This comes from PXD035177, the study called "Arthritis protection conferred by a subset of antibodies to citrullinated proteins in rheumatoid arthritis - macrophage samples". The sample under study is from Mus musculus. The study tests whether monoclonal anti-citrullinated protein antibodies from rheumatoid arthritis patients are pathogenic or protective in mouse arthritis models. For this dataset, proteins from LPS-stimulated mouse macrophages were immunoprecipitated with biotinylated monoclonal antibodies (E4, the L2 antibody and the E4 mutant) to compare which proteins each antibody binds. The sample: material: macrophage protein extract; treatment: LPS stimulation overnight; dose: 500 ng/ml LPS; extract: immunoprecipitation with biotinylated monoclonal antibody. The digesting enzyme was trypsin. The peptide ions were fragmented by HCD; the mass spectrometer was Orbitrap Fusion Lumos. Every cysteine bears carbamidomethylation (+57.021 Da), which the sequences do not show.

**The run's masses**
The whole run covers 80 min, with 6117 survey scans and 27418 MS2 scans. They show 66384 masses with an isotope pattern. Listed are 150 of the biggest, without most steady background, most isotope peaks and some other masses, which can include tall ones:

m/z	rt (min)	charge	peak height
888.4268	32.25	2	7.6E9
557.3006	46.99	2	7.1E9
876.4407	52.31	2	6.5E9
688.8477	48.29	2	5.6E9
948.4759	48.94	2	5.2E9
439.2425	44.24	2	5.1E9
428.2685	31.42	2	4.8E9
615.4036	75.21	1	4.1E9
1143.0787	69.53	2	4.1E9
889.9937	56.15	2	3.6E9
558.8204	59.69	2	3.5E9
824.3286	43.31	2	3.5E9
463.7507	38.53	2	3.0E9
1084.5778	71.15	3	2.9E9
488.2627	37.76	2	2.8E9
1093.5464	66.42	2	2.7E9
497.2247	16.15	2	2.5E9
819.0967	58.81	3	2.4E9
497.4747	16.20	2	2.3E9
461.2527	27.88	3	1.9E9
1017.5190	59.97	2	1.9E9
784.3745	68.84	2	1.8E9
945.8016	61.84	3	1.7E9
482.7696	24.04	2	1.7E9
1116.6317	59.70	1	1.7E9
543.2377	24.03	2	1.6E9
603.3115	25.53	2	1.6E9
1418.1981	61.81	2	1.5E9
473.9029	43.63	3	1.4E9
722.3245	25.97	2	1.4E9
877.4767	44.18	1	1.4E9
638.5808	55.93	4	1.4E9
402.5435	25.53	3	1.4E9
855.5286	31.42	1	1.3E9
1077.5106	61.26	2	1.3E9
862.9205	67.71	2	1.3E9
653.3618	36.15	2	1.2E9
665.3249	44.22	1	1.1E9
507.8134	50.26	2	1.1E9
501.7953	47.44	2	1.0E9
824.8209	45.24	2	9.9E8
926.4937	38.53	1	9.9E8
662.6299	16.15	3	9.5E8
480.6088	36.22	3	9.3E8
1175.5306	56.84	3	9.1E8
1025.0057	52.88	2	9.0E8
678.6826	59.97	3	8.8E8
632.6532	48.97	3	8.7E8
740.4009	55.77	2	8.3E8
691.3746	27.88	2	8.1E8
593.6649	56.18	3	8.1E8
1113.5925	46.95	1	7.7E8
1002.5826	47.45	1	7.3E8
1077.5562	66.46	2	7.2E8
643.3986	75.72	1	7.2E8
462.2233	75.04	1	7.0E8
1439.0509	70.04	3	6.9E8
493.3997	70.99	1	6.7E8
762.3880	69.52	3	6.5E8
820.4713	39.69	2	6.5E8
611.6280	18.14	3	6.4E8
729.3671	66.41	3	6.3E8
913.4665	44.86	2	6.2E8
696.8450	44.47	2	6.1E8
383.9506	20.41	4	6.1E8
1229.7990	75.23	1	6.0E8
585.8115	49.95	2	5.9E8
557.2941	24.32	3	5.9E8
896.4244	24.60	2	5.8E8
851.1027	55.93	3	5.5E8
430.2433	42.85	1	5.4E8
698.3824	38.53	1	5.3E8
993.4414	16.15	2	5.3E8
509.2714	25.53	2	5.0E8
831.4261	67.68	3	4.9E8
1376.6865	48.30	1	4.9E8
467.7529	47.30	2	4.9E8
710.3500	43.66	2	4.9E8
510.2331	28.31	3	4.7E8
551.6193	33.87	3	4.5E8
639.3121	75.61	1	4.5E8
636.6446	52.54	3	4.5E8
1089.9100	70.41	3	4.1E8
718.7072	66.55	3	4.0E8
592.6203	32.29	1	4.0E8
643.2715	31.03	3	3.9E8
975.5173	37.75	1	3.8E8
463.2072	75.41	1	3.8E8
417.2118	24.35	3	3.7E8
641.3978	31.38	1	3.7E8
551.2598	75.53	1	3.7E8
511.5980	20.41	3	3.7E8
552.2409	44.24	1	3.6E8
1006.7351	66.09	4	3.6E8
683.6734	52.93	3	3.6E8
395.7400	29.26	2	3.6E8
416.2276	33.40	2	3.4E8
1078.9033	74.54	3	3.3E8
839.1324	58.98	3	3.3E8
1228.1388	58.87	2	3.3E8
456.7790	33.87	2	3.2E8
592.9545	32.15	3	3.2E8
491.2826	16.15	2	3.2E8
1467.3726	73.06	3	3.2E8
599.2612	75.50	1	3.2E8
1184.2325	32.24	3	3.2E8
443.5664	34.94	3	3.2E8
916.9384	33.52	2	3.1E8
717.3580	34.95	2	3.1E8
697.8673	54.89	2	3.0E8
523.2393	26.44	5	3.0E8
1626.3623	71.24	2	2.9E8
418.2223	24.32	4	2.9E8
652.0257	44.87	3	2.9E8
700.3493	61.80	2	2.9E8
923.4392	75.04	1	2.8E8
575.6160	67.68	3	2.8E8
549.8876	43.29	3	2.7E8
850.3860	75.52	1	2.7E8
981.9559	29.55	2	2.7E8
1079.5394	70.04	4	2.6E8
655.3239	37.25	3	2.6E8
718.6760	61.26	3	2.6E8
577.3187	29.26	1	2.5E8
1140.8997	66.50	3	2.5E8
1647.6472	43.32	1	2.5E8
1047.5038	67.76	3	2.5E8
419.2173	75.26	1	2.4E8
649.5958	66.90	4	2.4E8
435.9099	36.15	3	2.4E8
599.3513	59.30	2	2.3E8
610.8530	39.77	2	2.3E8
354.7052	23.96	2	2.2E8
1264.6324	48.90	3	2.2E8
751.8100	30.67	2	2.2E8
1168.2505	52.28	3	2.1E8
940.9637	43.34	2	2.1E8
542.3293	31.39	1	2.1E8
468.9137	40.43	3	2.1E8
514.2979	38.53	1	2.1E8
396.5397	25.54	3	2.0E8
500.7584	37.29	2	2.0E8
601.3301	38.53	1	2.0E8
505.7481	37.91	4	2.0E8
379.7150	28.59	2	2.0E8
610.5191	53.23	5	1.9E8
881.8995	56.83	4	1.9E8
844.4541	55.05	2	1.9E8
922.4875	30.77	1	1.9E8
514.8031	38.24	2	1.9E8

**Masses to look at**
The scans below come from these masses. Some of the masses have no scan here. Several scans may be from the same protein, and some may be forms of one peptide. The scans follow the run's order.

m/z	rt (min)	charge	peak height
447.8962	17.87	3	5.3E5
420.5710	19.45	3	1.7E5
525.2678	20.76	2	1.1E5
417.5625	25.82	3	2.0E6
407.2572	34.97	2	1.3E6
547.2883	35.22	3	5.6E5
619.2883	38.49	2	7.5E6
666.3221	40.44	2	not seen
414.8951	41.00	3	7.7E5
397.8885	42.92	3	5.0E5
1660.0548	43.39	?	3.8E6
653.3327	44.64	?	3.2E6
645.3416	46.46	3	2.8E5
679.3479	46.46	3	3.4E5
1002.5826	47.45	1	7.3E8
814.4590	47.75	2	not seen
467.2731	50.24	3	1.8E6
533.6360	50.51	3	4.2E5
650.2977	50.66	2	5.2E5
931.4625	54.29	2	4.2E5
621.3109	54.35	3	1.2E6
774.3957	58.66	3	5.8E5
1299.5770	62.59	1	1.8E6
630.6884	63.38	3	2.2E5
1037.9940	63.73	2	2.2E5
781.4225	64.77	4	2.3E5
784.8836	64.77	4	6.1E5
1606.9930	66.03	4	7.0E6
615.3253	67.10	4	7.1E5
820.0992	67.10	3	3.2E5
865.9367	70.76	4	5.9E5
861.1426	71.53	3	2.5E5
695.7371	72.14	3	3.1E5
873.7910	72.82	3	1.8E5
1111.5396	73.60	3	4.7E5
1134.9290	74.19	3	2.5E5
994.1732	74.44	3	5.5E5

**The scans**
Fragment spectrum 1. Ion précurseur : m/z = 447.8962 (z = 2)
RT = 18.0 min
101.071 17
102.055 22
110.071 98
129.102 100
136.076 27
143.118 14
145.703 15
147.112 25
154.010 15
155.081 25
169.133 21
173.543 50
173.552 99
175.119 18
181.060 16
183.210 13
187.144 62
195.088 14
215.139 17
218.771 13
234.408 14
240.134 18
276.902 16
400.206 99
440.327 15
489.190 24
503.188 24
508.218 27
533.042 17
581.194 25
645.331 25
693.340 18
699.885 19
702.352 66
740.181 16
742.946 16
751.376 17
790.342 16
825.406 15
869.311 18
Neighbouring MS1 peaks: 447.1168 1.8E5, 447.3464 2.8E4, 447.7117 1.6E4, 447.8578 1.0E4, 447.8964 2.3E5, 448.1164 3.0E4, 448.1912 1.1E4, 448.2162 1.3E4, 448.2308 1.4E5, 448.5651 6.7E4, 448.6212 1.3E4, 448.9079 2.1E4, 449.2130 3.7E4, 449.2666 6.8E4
Candidates, best first: no confident match

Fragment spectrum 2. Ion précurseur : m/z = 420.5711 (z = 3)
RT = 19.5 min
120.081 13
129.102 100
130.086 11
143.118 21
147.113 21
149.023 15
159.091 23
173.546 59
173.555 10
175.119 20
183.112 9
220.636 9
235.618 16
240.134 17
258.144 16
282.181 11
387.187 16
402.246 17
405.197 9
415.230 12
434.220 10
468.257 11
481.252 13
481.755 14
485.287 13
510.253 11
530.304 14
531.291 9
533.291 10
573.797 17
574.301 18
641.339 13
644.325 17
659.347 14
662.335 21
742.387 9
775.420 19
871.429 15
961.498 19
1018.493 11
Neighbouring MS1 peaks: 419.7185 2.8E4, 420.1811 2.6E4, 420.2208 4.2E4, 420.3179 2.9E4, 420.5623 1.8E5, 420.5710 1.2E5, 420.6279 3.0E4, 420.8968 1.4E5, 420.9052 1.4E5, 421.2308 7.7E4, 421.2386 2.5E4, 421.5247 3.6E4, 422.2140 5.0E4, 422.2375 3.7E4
Candidates, best first:
  KAVWLEKEEK - high, 99%
Source protein: MAP7 domain-containing protein 1 (Map7d1, A2AJI0)
Marked peaks: y1-H2O (129.102), y1-NH3 (130.086), y1 (147.113), immonium W (159.091), b2-NH3 (183.112), y2-H2O (258.144), b3-NH3 (282.181), y3-H2O (387.187), y3 (405.197), b4-NH3 (468.257), y7++ (481.252), y7++ isotope (481.755), b4 (485.287), y4 (533.291), y5-H2O (644.325), y5 (662.335), y6 (775.420), y7 (961.498)

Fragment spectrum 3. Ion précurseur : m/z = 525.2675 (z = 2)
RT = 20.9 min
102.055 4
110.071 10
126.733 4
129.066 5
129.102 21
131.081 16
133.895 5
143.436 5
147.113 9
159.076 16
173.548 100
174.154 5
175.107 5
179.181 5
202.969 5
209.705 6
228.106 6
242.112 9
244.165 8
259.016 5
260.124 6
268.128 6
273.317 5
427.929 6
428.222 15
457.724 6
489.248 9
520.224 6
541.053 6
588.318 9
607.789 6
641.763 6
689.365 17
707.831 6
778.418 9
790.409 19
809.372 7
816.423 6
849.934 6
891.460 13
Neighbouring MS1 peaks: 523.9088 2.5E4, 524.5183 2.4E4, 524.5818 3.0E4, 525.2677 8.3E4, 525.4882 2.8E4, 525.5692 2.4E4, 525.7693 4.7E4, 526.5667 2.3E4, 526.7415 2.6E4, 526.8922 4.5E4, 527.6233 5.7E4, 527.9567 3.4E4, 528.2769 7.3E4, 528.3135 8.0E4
Candidates, best first:
  SATTTVMNPK - high, 99%
Source protein: Integrin beta-2 (Itgb2, P11835)
Marked peaks: y1-H2O (129.102), a2 (131.081), y1 (147.113), b2 (159.076), b3-H2O (242.112), y2 (244.165), b3 (260.124), y4 (489.248), y5 (588.318), y6 (689.365), y7 (790.409), y8 (891.460)

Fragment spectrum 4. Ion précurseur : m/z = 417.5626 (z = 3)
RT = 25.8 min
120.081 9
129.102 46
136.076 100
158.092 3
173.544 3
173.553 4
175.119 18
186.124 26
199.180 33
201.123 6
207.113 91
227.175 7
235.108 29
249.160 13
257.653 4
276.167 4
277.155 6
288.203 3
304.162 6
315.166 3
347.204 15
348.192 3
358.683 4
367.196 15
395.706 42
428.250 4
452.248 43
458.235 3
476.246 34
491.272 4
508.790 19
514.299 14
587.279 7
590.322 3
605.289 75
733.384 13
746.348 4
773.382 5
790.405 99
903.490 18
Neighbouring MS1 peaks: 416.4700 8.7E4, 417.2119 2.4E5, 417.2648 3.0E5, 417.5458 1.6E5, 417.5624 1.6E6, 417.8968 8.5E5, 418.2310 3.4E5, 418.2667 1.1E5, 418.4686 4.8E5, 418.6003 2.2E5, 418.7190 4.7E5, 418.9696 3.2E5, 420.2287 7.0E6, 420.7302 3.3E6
Candidates, best first:
  AYLLGKEEATR - high, 99%
Source protein: Sequestosome-1 (Sqstm1, Q64337)
Marked peaks: immonium Y (136.076), y1-NH3 (158.092), y1 (175.119), int. GK (186.124), int. LL-CO (199.180), a2 (207.113), int. LL (227.175), b2 (235.108), int. YL-CO (249.160), y2 (276.167), int. YL (277.155), int. GKE (315.166), y3 (347.204), b3 (348.192), y6-NH3++ (358.683), y6++ (367.196), y7++ (395.706), int. LGKE (428.250), y8++ (452.248), y4-H2O (458.235), y4 (476.246), y9++ (508.790), y5-H2O (587.279), y10++ (590.322), y5 (605.289), y6 (733.384), y7-NH3 (773.382), y7 (790.405), y8 (903.490)

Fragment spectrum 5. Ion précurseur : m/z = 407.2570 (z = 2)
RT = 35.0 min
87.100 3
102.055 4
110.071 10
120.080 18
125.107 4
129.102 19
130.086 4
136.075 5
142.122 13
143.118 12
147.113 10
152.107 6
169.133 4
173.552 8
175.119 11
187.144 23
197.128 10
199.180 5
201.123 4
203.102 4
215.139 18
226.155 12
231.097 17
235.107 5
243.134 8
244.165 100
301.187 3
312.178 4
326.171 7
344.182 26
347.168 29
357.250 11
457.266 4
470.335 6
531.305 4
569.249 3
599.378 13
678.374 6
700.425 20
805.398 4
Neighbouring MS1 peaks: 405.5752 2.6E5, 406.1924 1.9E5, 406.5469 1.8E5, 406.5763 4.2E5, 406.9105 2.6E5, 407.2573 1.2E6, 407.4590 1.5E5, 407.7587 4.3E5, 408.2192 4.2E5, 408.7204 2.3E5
Candidates, best first:
  LTEIIPK - high, 99%
Source protein: Integrin beta-2 (Itgb2, P11835)
Marked peaks: immonium E (102.055), y1-H2O (129.102), y1-NH3 (130.086), y1 (147.113), a2 (187.144), b2-H2O (197.128), int. TE-CO (203.102), b2 (215.139), y2-H2O (226.155), int. TE (231.097), int. EI (243.134), y2 (244.165), b3-H2O (326.171), b3 (344.182), y3 (357.250), b4 (457.266), y4 (470.335), y5 (599.378), y6 (700.425)

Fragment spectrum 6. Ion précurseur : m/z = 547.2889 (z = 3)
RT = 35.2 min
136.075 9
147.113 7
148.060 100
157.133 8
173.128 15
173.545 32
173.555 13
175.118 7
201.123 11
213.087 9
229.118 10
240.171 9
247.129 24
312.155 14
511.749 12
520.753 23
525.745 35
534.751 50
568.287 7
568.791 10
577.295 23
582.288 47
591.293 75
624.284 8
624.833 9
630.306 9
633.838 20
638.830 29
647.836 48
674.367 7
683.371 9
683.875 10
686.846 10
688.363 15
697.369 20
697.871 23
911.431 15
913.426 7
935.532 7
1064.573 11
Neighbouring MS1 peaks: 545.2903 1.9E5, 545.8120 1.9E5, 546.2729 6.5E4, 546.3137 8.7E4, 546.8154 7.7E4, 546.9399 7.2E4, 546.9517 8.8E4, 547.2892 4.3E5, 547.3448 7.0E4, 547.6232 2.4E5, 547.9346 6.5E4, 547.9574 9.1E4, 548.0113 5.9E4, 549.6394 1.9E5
Candidates, best first:
  ETVEKENTHLIVVE - fairly high, 90%
Source protein: Toll-like receptor 13 (Tlr13, Q6R5N8)
Marked peaks: y1 (148.060), int. TV-CO (173.128), int. TV (201.123), b2-H2O (213.087), y2-H2O (229.118), y2 (247.129), b3-H2O (312.155), b9-H2O++ (525.745), b9++ (534.751), b10-H2O++ (582.288), b10++ (591.293), b11-H2O++ (638.830), b11++ (647.836), b12-H2O++ (688.363), b12++ (697.369), b12++ isotope (697.871), b8-H2O (913.426)

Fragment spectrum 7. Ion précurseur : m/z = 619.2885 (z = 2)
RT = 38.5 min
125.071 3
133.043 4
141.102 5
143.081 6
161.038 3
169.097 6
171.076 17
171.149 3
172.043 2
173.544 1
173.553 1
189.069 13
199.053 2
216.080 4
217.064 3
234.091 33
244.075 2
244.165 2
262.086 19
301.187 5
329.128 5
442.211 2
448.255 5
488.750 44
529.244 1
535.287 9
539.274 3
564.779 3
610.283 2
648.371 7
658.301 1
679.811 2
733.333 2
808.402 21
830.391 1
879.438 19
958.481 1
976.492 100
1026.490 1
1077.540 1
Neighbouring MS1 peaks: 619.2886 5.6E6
Candidates, best first:
  NM[Oxidation]PCAIPAGYK - fairly high, 90%
Source protein: Cilia- and flagella-associated protein 54 (Cfap54, Q8C6S9)
Marked peaks: immonium C(cam) (133.043), int. PA-CO (141.102), int. PA (169.097), a2 (234.091), b2-H2O (244.075), b2 (262.086), int. PCA (329.128), int. PCAI (442.211), y9++ (488.750), y5 (535.287), p-H2O++ (610.283), y6 (648.371), y8 (879.438), y9 (976.492)

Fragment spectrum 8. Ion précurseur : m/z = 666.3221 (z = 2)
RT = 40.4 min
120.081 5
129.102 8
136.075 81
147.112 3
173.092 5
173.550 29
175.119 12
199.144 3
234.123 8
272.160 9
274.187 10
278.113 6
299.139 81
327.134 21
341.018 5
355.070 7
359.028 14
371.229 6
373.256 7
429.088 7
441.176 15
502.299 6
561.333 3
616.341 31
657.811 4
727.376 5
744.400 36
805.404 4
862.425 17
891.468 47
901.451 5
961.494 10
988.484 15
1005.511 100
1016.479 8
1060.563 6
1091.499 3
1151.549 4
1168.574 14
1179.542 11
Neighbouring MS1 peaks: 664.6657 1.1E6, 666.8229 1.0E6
Candidates, best first:
  YYNFQNEVVR - high, 99%
Source protein: 2'-5'-oligoadenylate synthase-like protein 2 (Oasl2, Q9Z2F2)
Marked peaks: immonium F (120.081), immonium Y (136.075), y1 (175.119), int. VV (199.144), y2 (274.187), int. YN (278.113), a2 (299.139), b2 (327.134), y3 (373.256), b3 (441.176), y4 (502.299), y5 (616.341), p-NH3++ (657.811), y6-NH3 (727.376), y6 (744.400), y7 (891.468), y8-NH3 (988.484), y8 (1005.511), y9-NH3 (1151.549), y9 (1168.574)

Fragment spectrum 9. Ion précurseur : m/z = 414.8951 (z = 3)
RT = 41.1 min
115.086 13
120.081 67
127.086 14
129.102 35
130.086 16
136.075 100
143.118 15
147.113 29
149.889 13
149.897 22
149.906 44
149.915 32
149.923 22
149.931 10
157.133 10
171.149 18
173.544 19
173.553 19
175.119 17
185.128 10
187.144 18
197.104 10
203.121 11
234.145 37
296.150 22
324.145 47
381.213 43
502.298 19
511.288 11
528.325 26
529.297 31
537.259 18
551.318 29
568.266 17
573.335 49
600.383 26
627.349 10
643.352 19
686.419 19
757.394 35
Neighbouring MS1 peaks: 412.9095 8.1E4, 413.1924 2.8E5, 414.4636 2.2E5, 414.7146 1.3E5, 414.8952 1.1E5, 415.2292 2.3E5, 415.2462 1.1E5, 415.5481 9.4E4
Candidates, best first:
  KTLADYGIFSK - high, 99%
Source protein: 2'-5'-oligoadenylate synthase-like protein 2 (Oasl2, Q9Z2F2)
Marked peaks: immonium F (120.081), y1-H2O (129.102), y1-NH3 (130.086), immonium Y (136.075), y1 (147.113), y2 (234.145), y3 (381.213), b5-H2O (511.288), b5 (529.297), y5 (551.318)

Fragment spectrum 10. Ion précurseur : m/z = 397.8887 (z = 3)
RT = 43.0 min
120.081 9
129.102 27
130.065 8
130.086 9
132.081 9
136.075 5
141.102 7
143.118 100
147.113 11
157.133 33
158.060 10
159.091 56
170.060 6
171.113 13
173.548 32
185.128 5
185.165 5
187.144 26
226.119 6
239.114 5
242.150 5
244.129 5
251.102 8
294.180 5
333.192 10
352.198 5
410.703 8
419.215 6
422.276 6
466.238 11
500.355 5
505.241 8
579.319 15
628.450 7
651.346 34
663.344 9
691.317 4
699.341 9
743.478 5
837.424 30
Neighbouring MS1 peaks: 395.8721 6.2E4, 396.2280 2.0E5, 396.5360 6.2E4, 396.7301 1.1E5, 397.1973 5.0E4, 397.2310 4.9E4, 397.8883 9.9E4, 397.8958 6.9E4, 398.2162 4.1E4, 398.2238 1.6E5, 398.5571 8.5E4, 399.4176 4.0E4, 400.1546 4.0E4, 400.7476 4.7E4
Candidates, best first:
  GIALWGGDKFK - high, 99%
Source protein: Eukaryotic translation initiation factor 3 subunit B (Eif3b, Q8JZQ9)
Marked peaks: immonium F (120.081), y1-H2O (129.102), y1-NH3 (130.086), a2 (143.118), y1 (147.113), int. IA-CO (157.133), immonium W (159.091), b2 (171.113), int. IA (185.128), b3 (242.150), int. DK (244.129), y2 (294.180), y7-NH3++ (410.703), y7++ (419.215), y3 (422.276), y6 (651.346), y7 (837.424)

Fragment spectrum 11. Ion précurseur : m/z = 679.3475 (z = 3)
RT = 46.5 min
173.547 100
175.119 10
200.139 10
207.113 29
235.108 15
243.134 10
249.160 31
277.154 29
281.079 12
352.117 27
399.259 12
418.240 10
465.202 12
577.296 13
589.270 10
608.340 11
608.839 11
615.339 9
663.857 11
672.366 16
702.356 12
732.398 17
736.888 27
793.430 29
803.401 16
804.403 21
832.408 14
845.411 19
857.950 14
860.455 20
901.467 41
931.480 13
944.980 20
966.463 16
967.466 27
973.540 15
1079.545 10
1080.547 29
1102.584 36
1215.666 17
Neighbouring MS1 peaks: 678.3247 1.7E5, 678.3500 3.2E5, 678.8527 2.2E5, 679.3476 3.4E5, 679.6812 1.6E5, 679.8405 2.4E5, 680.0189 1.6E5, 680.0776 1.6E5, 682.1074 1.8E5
Candidates, best first:
  FSSELEQIELQNSIKDR - high, 99%
Source protein: Translation machinery-associated protein 16 (Tma16, Q9CR02)
Marked peaks: y1 (175.119), a2 (207.113), b2 (235.108), int. EL (243.134), y3 (418.240), y10++ (608.340), y10++ isotope (608.839), y11-NH3++ (663.857), y11++ (672.366), y6 (732.398), y12++ (736.888), y13++ (793.430), y14++ (857.950), y7 (860.455), y15++ (901.467), y16++ (944.980), y8 (973.540), y9 (1102.584), y10 (1215.666)

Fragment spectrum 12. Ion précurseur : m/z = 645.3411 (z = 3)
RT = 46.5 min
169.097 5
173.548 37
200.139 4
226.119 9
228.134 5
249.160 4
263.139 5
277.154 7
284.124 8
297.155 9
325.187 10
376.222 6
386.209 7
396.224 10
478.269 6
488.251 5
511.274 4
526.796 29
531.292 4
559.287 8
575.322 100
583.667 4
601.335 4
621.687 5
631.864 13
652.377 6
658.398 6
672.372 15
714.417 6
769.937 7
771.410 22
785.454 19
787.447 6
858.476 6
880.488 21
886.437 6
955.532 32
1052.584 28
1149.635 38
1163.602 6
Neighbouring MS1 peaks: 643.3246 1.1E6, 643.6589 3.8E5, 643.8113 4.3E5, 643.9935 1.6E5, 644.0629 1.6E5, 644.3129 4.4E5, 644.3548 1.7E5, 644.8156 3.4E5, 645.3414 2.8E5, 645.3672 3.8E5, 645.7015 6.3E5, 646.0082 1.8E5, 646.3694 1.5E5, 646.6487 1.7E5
Candidates, best first:
  GDRPIILDPADPTNNLGR - low, 60%
Source protein: 2'-5'-oligoadenylate synthase-like protein 2 (Oasl2, Q9Z2F2), if the peptide is right
Marked peaks: y7++ (386.209), b6 (652.377), y7 (771.410), b8 (880.488), y8 (886.437), b11 (1163.602)

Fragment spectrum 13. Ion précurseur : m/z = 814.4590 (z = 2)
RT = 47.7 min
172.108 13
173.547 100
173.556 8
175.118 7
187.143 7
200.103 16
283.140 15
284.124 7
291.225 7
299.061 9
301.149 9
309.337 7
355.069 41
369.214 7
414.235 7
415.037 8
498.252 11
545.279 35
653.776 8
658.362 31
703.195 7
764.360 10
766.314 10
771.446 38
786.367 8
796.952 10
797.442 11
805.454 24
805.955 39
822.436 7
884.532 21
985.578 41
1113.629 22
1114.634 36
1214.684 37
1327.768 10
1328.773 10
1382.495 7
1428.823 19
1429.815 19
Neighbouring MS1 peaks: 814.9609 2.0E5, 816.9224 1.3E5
Candidates, best first:
  QATLTQTLLIQNGAR - high, 99%
Source protein: Integrin alpha-5 (Itga5, P11688)
Marked peaks: a2 (172.108), y1 (175.118), b2 (200.103), b3-H2O (283.140), b3-NH3 (284.124), b3 (301.149), b4 (414.235), b5-NH3 (498.252), y5 (545.279), y6 (658.362), y7 (771.446), p-H2O++ (805.454), p-H2O++ isotope (805.955), y8 (884.532), y9 (985.578), y10 (1113.629), y11 (1214.684), y12 (1327.768), y12 isotope (1328.773), y13 (1428.823), y13 isotope (1429.815)

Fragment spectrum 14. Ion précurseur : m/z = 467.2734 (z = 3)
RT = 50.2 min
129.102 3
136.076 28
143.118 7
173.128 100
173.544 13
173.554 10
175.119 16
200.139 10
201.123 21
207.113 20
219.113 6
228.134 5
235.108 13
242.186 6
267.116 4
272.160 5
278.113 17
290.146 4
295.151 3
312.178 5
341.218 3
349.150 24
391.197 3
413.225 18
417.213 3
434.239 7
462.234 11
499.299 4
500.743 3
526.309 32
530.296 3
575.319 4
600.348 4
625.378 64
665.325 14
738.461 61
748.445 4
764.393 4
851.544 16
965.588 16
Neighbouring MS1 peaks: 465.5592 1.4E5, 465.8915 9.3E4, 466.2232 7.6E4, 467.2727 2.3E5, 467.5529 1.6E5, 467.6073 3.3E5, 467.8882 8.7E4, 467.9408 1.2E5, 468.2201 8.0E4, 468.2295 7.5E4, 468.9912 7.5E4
Candidates, best first:
  SLAYNIIVLTHR - high, 99%
Source protein: 2'-5'-oligoadenylate synthase-like protein 2 (Oasl2, Q9Z2F2)
Marked peaks: immonium Y (136.076), a2 (173.128), y1 (175.119), int. NI-CO (200.139), b2 (201.123), int. AY-CO (207.113), int. NI (228.134), int. AY (235.108), b3 (272.160), int. YN (278.113), y2-NH3 (295.151), y2 (312.178), int. NII (341.218), int. AYN (349.150), int. YNI (391.197), y3 (413.225), b4-H2O (417.213), int. LAYN (462.234), y4 (526.309), y10++ (600.348), y5 (625.378), y6 (738.461), y7 (851.544), y8 (965.588)

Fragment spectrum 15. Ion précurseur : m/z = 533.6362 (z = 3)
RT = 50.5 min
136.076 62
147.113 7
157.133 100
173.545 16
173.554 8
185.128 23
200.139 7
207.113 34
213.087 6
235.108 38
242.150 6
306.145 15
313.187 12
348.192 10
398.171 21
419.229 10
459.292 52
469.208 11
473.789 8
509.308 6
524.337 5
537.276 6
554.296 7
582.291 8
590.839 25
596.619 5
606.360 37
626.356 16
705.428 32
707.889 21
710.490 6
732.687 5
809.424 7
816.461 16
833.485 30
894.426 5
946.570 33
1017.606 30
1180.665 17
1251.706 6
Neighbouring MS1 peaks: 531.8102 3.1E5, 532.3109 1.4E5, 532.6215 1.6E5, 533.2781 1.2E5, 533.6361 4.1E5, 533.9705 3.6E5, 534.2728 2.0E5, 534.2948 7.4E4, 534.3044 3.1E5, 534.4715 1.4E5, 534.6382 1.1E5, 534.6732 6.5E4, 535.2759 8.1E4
Candidates, best first:
  AIYAYALQVFPSKK - high, 99%
Source protein: Pre-mRNA-processing factor 6 (Prpf6, Q91YR7)
Marked peaks: immonium Y (136.076), y1 (147.113), a2 (157.133), b2 (185.128), int. YA-CO (207.113), int. YA (235.108), int. LQ (242.150), int. AYA (306.145), int. ALQ (313.187), b3 (348.192), int. YAY (398.171), b4 (419.229), y4 (459.292), int. YAYA (469.208), y8++ (473.789), y9++ (509.308), a5 (554.296), b5 (582.291), y10++ (590.839), y5 (606.360), y11++ (626.356), y6 (705.428), y12++ (707.889), y7-NH3 (816.461), y7 (833.485), y8 (946.570), y9 (1017.606), y10 (1180.665), y11 (1251.706)

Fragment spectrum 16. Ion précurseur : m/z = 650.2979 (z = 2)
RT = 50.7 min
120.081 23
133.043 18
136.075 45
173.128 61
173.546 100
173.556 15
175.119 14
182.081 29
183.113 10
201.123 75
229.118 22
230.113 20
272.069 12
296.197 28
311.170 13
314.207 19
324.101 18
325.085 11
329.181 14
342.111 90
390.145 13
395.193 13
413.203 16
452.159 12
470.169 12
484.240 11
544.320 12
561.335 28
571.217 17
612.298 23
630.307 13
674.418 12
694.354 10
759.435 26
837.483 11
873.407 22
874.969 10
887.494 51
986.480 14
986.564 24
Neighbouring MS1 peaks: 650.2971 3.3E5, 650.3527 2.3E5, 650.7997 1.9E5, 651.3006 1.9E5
Candidates, best first:
  DLTTAGAVTQCY - high, 99%
Source protein: Large ribosomal subunit protein eL20 (Rpl18a, P62717)
Marked peaks: immonium C(cam) (133.043), immonium Y (136.075), y1 (182.081), a2 (201.123), b2 (229.118), int. TAG (230.113), int. VTQ-H2O (311.170), y2-H2O (324.101), int. VTQ (329.181), y2 (342.111), int. TQC (390.145), b4-H2O (413.203), y3-H2O (452.159), y3 (470.169), b5-H2O (484.240), y4 (571.217), b7-H2O (612.298), b7 (630.307)

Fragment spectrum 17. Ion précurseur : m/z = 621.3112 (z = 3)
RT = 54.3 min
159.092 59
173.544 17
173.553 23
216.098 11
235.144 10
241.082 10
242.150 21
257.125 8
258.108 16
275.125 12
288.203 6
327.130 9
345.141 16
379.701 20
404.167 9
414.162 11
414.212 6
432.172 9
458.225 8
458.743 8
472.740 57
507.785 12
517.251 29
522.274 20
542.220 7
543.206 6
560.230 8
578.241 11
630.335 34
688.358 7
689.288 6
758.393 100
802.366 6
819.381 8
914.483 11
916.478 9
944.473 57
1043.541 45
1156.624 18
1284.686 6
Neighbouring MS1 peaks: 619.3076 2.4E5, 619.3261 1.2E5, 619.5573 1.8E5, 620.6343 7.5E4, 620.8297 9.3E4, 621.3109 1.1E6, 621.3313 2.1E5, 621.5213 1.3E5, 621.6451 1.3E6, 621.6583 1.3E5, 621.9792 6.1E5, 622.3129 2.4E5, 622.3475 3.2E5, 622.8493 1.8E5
Candidates, best first:
  HHEILQWVLQTDSQQ - high, 99%
Source protein: Leucine-rich repeat-containing protein 59 (Lrrc59, Q922Q8)
Marked peaks: immonium W (159.092), int. SQ (216.098), int. LQ (242.150), y2-H2O (257.125), y2-NH3 (258.108), b2 (275.125), y3-NH3 (345.141), b6++ (379.701), b3 (404.167), int. QWV (414.212), int. QTDS (432.172), int. LQTD (458.225), b7++ (472.740), b4 (517.251), b8++ (522.274), y5-H2O (560.230), y5 (578.241), b5 (630.335), b6 (758.393), y7 (819.381), a7 (916.478), b7 (944.473), b8 (1043.541), b9 (1156.624), b10 (1284.686)

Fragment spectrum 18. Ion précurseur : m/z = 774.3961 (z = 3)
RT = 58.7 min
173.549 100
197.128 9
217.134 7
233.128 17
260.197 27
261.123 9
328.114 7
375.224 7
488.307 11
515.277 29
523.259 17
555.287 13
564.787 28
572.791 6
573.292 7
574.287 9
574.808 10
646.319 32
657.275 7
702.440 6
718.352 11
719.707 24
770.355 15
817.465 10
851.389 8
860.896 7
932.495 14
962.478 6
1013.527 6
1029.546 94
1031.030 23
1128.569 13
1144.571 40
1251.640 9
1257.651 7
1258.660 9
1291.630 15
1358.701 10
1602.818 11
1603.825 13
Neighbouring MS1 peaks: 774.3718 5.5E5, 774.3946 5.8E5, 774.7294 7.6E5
Candidates, best first:
  YPGGQSKPFTIDPDDTILDLK picked at isotope +1 - high, 99%
Source protein: 2'-5'-oligoadenylate synthase-like protein 2 (Oasl2, Q9Z2F2)
Marked peaks: a2 (233.128), y2 (260.197), b2 (261.123), int. DPD (328.114), y3 (375.224), y4 (488.307), y9++ (515.277), b10-H2O++ (523.259), int. PGGQSK (555.287), y10++ (572.791), y10++ isotope (573.292), int. PFTID (574.287), b12++ (646.319), y6 (702.440), b7 (718.352), y20+++ (719.707), y7 (817.465), b16-H2O++ (851.389), y8 (932.495), b9 (962.478), y9 (1029.546), y10 (1144.571), y11 (1257.651), y11 isotope (1258.660), b12 (1291.630), y12 (1358.701), y14 (1602.818), y14 isotope (1603.825)

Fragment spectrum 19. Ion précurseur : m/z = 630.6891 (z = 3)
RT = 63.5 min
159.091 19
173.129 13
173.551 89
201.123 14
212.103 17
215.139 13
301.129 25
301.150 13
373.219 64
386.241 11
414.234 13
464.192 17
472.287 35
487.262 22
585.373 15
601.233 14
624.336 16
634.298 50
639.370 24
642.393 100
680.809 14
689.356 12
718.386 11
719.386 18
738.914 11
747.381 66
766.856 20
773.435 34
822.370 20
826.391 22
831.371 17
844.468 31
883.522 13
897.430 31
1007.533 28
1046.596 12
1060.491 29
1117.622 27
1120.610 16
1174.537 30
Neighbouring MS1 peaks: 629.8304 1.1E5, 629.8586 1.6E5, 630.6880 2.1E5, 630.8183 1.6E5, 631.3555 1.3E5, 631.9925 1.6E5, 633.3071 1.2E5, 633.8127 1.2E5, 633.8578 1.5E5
Candidates, best first:
  ASAALLDKLYAMGLVPTR - high, 99%
Source protein: U3 small nucleolar ribonucleoprotein protein IMP3 (Imp3, Q921Y2)
Marked peaks: b3-H2O (212.103), b4 (301.150), y3 (373.219), a5 (386.241), b5 (414.234), y4 (472.287), y5 (585.373), b7-H2O (624.336), y6 (642.393), y13++ (738.914), y7 (773.435), y8 (844.468), b9 (883.522), y9 (1007.533), b10 (1046.596), b11 (1117.622), y10 (1120.610)

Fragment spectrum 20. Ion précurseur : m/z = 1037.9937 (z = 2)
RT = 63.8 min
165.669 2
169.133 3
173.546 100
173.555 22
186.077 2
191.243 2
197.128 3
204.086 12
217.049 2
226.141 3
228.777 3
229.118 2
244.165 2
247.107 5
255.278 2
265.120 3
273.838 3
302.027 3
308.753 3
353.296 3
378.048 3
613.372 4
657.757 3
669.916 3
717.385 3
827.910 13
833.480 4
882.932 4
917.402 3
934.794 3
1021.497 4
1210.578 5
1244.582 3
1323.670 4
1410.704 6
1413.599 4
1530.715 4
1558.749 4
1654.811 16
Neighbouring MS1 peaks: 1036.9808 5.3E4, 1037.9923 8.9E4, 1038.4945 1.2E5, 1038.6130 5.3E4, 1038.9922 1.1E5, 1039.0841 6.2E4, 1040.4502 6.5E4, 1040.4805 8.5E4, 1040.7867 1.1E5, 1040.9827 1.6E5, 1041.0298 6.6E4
Candidates, best first:
  EYQPFSLQCEAVYEALK - fairly high, 85%
Source protein: Integrin alpha-5 (Itga5, P11688)
Marked peaks: a2 (265.120), y14++ (827.910), y15-H2O++ (882.932), y10 (1210.578), y11 (1323.670), y12 (1410.704), y14 (1654.811)

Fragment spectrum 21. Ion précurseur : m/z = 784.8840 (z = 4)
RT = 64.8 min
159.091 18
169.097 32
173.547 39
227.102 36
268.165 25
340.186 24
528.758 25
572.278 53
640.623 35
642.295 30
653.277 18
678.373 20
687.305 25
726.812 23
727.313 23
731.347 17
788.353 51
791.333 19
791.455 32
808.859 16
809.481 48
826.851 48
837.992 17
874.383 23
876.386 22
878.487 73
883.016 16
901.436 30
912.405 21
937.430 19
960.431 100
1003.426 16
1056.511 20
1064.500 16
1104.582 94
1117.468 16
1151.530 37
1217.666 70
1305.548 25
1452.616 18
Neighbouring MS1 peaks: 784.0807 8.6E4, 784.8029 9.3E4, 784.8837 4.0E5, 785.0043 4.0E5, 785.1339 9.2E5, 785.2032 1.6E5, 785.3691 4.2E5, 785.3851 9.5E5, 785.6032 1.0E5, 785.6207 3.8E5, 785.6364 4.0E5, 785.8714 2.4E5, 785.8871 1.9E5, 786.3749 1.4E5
Candidates, best first:
  FRLNFLSPELPAVAEFSTNETMGHSADR - high, 99%
Source protein: Trifunctional enzyme subunit beta, mitochondrial (Hadhb, Q99JY0)
Marked peaks: int. PA (169.097), int. PE (227.102), int. PAV (268.165), int. PEL (340.186), y18+++ (640.623), y6 (642.295), y12++ (653.277), b5 (678.373), y13++ (726.812), y13++ isotope (727.313), y14++ (791.333), b6 (791.455), y15++ (826.851), y8 (874.383), y16++ (876.386), b7 (878.487), y18++ (960.431), y9 (1003.426), b9 (1104.582), y10 (1117.468), b10 (1217.666), y12 (1305.548), y13 (1452.616)

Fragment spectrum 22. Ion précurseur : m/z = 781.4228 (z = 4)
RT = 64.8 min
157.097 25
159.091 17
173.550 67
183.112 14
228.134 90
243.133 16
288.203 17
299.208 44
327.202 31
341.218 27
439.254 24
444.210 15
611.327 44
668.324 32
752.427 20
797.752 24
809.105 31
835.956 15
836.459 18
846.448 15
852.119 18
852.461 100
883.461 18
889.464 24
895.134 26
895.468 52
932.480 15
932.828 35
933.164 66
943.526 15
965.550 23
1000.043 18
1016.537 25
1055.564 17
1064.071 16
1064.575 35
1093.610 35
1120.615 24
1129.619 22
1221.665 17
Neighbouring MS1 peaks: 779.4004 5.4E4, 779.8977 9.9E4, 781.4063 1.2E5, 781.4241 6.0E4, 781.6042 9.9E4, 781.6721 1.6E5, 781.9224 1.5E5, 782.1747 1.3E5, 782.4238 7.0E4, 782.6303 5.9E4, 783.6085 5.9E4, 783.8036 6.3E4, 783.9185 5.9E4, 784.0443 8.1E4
Candidates, best first:
  VGAVLEEGQLQNTLHAQLQGALAGLGHEIR - high, 99%
Source protein: Protein unc-13 homolog D (Unc13d, B2RUP2)
Marked peaks: b2 (157.097), b3 (228.134), int. LE (243.133), y2 (288.203), a4 (299.208), b4 (327.202), int. GAVL (341.218), y5 (611.327), y23+++ (809.105), y16++ (835.956), y16++ isotope (836.459), y24+++ (852.119), y8 (852.461), y25+++ (895.134), y25+++ isotope (895.468), y26+++ (932.828), y26+++ isotope (933.164), y9 (965.550), y19++ (1000.043), y20-NH3++ (1055.564), y20++ (1064.071), y20++ isotope (1064.575), y11 (1093.610), y21++ (1120.615), y12 (1221.665)

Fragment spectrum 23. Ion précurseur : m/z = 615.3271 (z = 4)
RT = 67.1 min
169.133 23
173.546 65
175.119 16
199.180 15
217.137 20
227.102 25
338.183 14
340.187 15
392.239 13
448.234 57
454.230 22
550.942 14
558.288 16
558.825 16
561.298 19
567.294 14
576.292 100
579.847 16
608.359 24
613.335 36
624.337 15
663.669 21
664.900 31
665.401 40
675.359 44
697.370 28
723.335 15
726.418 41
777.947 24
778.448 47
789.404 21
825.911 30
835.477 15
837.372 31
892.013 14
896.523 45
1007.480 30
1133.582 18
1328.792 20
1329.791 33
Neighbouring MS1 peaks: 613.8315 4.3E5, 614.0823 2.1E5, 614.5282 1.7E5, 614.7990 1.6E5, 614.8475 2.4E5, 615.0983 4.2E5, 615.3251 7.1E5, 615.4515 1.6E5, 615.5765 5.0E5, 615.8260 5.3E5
Candidates, best first:
  LMLLHSLPCFIESDLKDALSR - fairly high, 90%
Source protein: FERRY endosomal RAB5 effector complex subunit 3 (Ferry3, Q91YN0)
Marked peaks: y1 (175.119), a2 (217.137), y14+++ (550.942), y10-H2O++ (558.288), y5 (561.298), y10++ (567.294), b5 (608.359), y12++ (697.370), y14++ (825.911), y10 (1133.582)

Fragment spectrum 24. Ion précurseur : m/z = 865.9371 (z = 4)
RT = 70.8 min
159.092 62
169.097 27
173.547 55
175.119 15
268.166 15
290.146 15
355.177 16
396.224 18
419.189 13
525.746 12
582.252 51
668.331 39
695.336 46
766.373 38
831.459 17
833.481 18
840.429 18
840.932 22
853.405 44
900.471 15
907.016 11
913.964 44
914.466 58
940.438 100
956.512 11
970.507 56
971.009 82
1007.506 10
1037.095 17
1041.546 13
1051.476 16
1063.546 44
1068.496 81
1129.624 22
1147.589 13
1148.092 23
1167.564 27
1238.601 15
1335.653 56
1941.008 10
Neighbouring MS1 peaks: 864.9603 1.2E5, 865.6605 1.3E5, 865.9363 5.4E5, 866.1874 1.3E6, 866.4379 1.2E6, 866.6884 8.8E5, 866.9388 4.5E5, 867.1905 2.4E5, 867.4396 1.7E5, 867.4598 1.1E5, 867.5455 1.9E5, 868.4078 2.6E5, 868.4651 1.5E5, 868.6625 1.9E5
Candidates, best first:
  KVFIEDVSKEFVEEFIWPAVQSSALYEDR - high, 99%
Source protein: Argininosuccinate synthase (Ass1, P16460)
Marked peaks: immonium W (159.092), int. PA (169.097), y1 (175.119), int. PAV (268.166), y2 (290.146), int. WPA (355.177), int. PAVQ (396.224), y3 (419.189), y9-H2O++ (525.746), y4 (582.252), y12++ (668.331), y5 (695.336), y6 (766.373), b7 (831.459), b14++ (840.429), b14++ isotope (840.932), y7 (853.405), b15++ (913.964), b15++ isotope (914.466), y8 (940.438), b16++ (970.507), b16++ isotope (971.009), y9-NH3 (1051.476), b17++ (1063.546), y9 (1068.496), b19++ (1147.589), b19++ isotope (1148.092), y10 (1167.564), y11 (1238.601), y12 (1335.653)

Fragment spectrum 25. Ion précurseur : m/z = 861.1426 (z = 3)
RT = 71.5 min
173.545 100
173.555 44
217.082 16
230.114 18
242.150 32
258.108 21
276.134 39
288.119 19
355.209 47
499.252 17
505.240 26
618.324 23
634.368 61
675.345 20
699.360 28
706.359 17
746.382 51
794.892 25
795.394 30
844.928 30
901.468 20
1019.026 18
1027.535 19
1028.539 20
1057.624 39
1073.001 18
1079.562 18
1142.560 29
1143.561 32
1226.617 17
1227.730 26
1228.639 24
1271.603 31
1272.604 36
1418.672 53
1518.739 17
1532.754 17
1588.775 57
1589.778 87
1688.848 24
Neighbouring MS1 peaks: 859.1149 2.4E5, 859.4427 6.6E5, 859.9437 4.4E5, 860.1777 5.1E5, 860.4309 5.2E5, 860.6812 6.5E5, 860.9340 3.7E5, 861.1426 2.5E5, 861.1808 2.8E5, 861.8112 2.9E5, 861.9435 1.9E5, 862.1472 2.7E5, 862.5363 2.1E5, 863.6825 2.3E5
Candidates, best first:
  HGIQVVPSNFFQGLGSLQELLLGK - fairly high, 90%
Source protein: Toll-like receptor 13 (Tlr13, Q6R5N8)
Marked peaks: b6 (634.368), b13++ (706.359), y10 (1057.624), b10 (1079.562), y12 (1227.730)

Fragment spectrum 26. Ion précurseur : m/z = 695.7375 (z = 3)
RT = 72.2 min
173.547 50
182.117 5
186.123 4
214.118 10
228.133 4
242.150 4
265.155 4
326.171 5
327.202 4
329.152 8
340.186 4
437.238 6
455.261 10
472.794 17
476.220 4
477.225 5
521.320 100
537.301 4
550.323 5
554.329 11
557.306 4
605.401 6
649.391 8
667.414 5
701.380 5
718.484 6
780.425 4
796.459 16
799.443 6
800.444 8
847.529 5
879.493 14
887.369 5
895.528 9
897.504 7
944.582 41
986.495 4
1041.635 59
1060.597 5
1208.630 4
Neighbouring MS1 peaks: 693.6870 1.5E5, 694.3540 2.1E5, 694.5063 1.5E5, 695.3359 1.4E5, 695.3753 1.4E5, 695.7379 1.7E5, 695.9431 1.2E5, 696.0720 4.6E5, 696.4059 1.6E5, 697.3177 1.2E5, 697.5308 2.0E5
Candidates, best first:
  VNIQVLETFPPEILVFVK - high, 99%
Source protein: 2'-5'-oligoadenylate synthase-like protein 2 (Oasl2, Q9Z2F2)
Marked peaks: a2 (186.123), b2 (214.118), int. NI (228.133), int. IQ (242.150), b3 (327.202), int. PEI (340.186), int. PPEI (437.238), b4 (455.261), y8++ (472.794), y9++ (521.320), b5-NH3 (537.301), int. PPEIL (550.323), b5 (554.329), y5 (605.401), int. PPEILV (649.391), b6 (667.414), y12-NH3++ (701.380), y6 (718.484), b7 (796.459), y7 (847.529), b8-H2O (879.493), b8 (897.504), y8 (944.582), y9 (1041.635)

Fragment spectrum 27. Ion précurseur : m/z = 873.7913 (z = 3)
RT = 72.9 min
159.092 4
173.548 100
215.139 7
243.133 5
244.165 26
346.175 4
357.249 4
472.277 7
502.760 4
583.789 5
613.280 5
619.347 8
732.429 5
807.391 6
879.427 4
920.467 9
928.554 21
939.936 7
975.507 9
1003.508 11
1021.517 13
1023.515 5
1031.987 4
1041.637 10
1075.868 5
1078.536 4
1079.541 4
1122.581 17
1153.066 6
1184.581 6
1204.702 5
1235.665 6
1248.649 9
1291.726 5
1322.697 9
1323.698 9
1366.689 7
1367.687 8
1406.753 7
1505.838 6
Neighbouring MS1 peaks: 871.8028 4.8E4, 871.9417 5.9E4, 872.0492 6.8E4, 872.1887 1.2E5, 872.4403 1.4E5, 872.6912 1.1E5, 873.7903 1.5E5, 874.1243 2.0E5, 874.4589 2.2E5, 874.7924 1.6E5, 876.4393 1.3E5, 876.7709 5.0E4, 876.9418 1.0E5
Candidates, best first:
  ASEKLDYITYLSIFDQLFDIPK - high, 99%
Source protein: Splicing factor 3A subunit 3 (Sf3a3, Q9D554)
Marked peaks: int. IT (215.139), y2 (244.165), y3 (357.249), y4 (472.277), b10-H2O++ (583.789), y5 (619.347), y6 (732.429), b7 (807.391), b8 (920.467), y8 (975.507), b9-H2O (1003.508), b9 (1021.517), y9 (1122.581), b10 (1184.581), y10 (1235.665), y11 (1322.697), y11 isotope (1323.698), b12-H2O (1366.689), b12-H2O isotope (1367.687)

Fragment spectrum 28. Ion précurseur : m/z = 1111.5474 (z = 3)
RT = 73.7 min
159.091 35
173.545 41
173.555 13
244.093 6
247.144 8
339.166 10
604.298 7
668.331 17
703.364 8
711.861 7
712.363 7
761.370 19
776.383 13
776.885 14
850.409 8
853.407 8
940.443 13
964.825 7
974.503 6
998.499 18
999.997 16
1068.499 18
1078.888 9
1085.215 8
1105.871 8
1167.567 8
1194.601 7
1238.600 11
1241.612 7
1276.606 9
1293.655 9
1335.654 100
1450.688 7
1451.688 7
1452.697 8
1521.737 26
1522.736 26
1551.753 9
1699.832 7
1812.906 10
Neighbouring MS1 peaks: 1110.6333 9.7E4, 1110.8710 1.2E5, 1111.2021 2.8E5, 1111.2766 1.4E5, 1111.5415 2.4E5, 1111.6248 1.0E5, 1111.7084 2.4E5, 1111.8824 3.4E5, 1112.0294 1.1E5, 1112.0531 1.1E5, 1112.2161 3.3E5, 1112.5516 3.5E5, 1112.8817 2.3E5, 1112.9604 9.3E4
Compared with scan 24, this peptide measures about 128.10 Da lighter. Recurring here: scan 24's y7, y8, y9, y10, y11, y12 and y12++. Shifted by that mass, divided by the ion's charge: scan 24's b7 to 703.364 (b6 here), b14++ to 776.383 (b13++ here).
Candidates, best first:
  VFIEDVSKEFVEEFIWPAVQSSALYEDR - high, 99%
Source protein: Argininosuccinate synthase (Ass1, P16460)
Marked peaks: immonium W (159.091), b2 (247.144), y5-H2O++ (339.166), b5 (604.298), y12++ (668.331), b6 (703.364), b12++ (711.861), b12++ isotope (712.363), y13++ (761.370), b13++ (776.383), b13++ isotope (776.885), y7 (853.407), y8 (940.443), y9 (1068.499), p-NH3+++ (1105.871), y10 (1167.567), b10 (1194.601), y11 (1238.600), b11 (1293.655), y12 (1335.654), y13 (1521.737), y13 isotope (1522.736), b13 (1551.753)

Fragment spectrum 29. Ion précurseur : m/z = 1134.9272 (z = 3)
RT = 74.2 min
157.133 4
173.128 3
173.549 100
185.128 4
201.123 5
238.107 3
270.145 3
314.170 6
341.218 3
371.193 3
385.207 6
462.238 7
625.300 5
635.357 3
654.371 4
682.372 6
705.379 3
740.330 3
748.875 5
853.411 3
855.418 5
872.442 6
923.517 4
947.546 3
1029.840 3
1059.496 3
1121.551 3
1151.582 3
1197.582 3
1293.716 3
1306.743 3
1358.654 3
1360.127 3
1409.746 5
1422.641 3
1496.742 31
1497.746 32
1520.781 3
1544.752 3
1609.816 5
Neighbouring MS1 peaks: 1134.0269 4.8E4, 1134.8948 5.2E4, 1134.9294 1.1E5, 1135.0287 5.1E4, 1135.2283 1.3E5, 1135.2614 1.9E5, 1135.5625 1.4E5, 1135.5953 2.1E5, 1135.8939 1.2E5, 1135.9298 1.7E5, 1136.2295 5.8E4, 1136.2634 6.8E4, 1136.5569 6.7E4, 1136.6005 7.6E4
Candidates, best first:
  ALEAPSIQIQELCLNIIPTFANLIDYPSMK - fairly high, 90%
Source protein: SCY1-like protein 2 (Scyl2, Q8CFE4)
Marked peaks: a2 (157.133), b2 (185.128), b3 (314.170), int. LNI (341.218), int. IQE (371.193), b4 (385.207), y4 (462.238), y5 (625.300), b7 (682.372), y6 (740.330), y13++ (748.875), y7 (853.411), b9 (923.517), y10 (1151.582), y13 (1496.742), y13 isotope (1497.746), y14 (1609.816)

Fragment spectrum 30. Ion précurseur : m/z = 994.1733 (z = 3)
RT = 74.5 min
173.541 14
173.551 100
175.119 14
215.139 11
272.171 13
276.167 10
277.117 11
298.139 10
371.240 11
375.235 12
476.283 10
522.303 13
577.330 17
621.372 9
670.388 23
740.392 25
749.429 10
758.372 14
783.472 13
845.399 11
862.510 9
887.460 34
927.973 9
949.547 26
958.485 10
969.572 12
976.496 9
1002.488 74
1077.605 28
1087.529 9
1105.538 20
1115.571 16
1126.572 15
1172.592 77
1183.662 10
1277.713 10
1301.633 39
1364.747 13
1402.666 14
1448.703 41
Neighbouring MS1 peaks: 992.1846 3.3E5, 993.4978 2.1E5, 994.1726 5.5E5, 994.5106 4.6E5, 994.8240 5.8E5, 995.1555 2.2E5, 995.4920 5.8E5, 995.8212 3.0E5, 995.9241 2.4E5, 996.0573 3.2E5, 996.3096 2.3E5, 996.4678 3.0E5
Candidates, best first:
  LENNNLESLVPDMFSSLQSLQVFSLR - fairly high, 90%
Source protein: Toll-like receptor 13 (Tlr13, Q6R5N8)
Marked peaks: y1 (175.119), a2 (215.139), y3 (375.235), y4 (522.303), y5 (621.372), y6 (749.429), y7 (862.510), y16++ (927.973), y8 (949.547), y9 (1077.605), b10 (1126.572), y11 (1277.713), y12 (1364.747)

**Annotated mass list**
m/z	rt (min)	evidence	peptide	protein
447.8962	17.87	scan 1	no label	-
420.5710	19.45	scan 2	KAVWLEKEEK	Map7d1
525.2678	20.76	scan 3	SATTTVMNPK	Itgb2
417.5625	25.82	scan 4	AYLLGKEEATR	Sqstm1
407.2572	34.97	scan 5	LTEIIPK	Itgb2
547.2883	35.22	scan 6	ETVEKENTHLIVVE	Tlr13
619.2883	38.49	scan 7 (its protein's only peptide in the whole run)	NM[Oxidation]PCAIPAGYK	Cfap54 (rests on one peptide)
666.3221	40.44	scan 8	YYNFQNEVVR	Oasl2
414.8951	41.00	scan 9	KTLADYGIFSK	Oasl2
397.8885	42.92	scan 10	GIALWGGDKFK	Eif3b
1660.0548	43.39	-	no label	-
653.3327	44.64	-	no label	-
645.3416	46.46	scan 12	GDRPIILDPADPTNNLGR (uncertain)	Oasl2, if the peptide is right
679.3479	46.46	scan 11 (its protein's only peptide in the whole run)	FSSELEQIELQNSIKDR	Tma16 (rests on one peptide)
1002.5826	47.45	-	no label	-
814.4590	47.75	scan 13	QATLTQTLLIQNGAR	Itga5
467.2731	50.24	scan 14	SLAYNIIVLTHR	Oasl2
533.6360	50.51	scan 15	AIYAYALQVFPSKK	Prpf6
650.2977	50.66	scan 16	DLTTAGAVTQCY	Rpl18a
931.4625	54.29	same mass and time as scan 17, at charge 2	HHEILQWVLQTDSQQ	Lrrc59
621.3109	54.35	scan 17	HHEILQWVLQTDSQQ	Lrrc59
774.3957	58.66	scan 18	YPGGQSKPFTIDPDDTILDLK picked at isotope +1	Oasl2
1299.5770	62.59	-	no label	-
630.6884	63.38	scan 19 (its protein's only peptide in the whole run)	ASAALLDKLYAMGLVPTR	Imp3 (rests on one peptide)
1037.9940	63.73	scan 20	EYQPFSLQCEAVYEALK	Itga5
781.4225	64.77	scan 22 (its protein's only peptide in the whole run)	VGAVLEEGQLQNTLHAQLQGALAGLGHEIR	Unc13d (rests on one peptide)
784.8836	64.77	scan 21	FRLNFLSPELPAVAEFSTNETMGHSADR	Hadhb
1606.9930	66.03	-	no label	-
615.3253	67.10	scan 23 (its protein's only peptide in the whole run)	LMLLHSLPCFIESDLKDALSR	Ferry3 (rests on one peptide)
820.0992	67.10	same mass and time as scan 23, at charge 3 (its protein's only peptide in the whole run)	LMLLHSLPCFIESDLKDALSR	Ferry3 (rests on one peptide)
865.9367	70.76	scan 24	KVFIEDVSKEFVEEFIWPAVQSSALYEDR	Ass1
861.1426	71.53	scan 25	HGIQVVPSNFFQGLGSLQELLLGK	Tlr13
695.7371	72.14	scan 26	VNIQVLETFPPEILVFVK	Oasl2
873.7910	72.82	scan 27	ASEKLDYITYLSIFDQLFDIPK	Sf3a3
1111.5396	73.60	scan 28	VFIEDVSKEFVEEFIWPAVQSSALYEDR	Ass1
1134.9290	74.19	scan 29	ALEAPSIQIQELCLNIIPTFANLIDYPSMK	Scyl2
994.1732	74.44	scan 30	LENNNLESLVPDMFSSLQSLQVFSLR	Tlr13

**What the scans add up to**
- Scans 3 and 5: 2 peptides of Integrin beta-2 (Itgb2, P11835). These scans cover residues 334-340 and 758-767 of its 771 residues.
- Scans 6, 25 and 30: 3 peptides of Toll-like receptor 13 (Tlr13, Q6R5N8). These scans cover residues 605-628, 678-703 and 978-991 of its 991 residues.
- Scans 8, 9, 14, 18 and 26: 5 peptides of 2'-5'-oligoadenylate synthase-like protein 2 (Oasl2, Q9Z2F2). These scans cover residues 118-129, 283-292 and 412-461 of its 508 residues. Scan 12 may belong here too.
- Scans 13 and 20: 2 peptides of Integrin alpha-5 (Itga5, P11688). These scans cover residues 570-584 and 953-969 of its 1053 residues.
- Scans 24 and 28: 2 peptides of Argininosuccinate synthase (Ass1, P16460). These scans cover residues 58-86 of its 412 residues.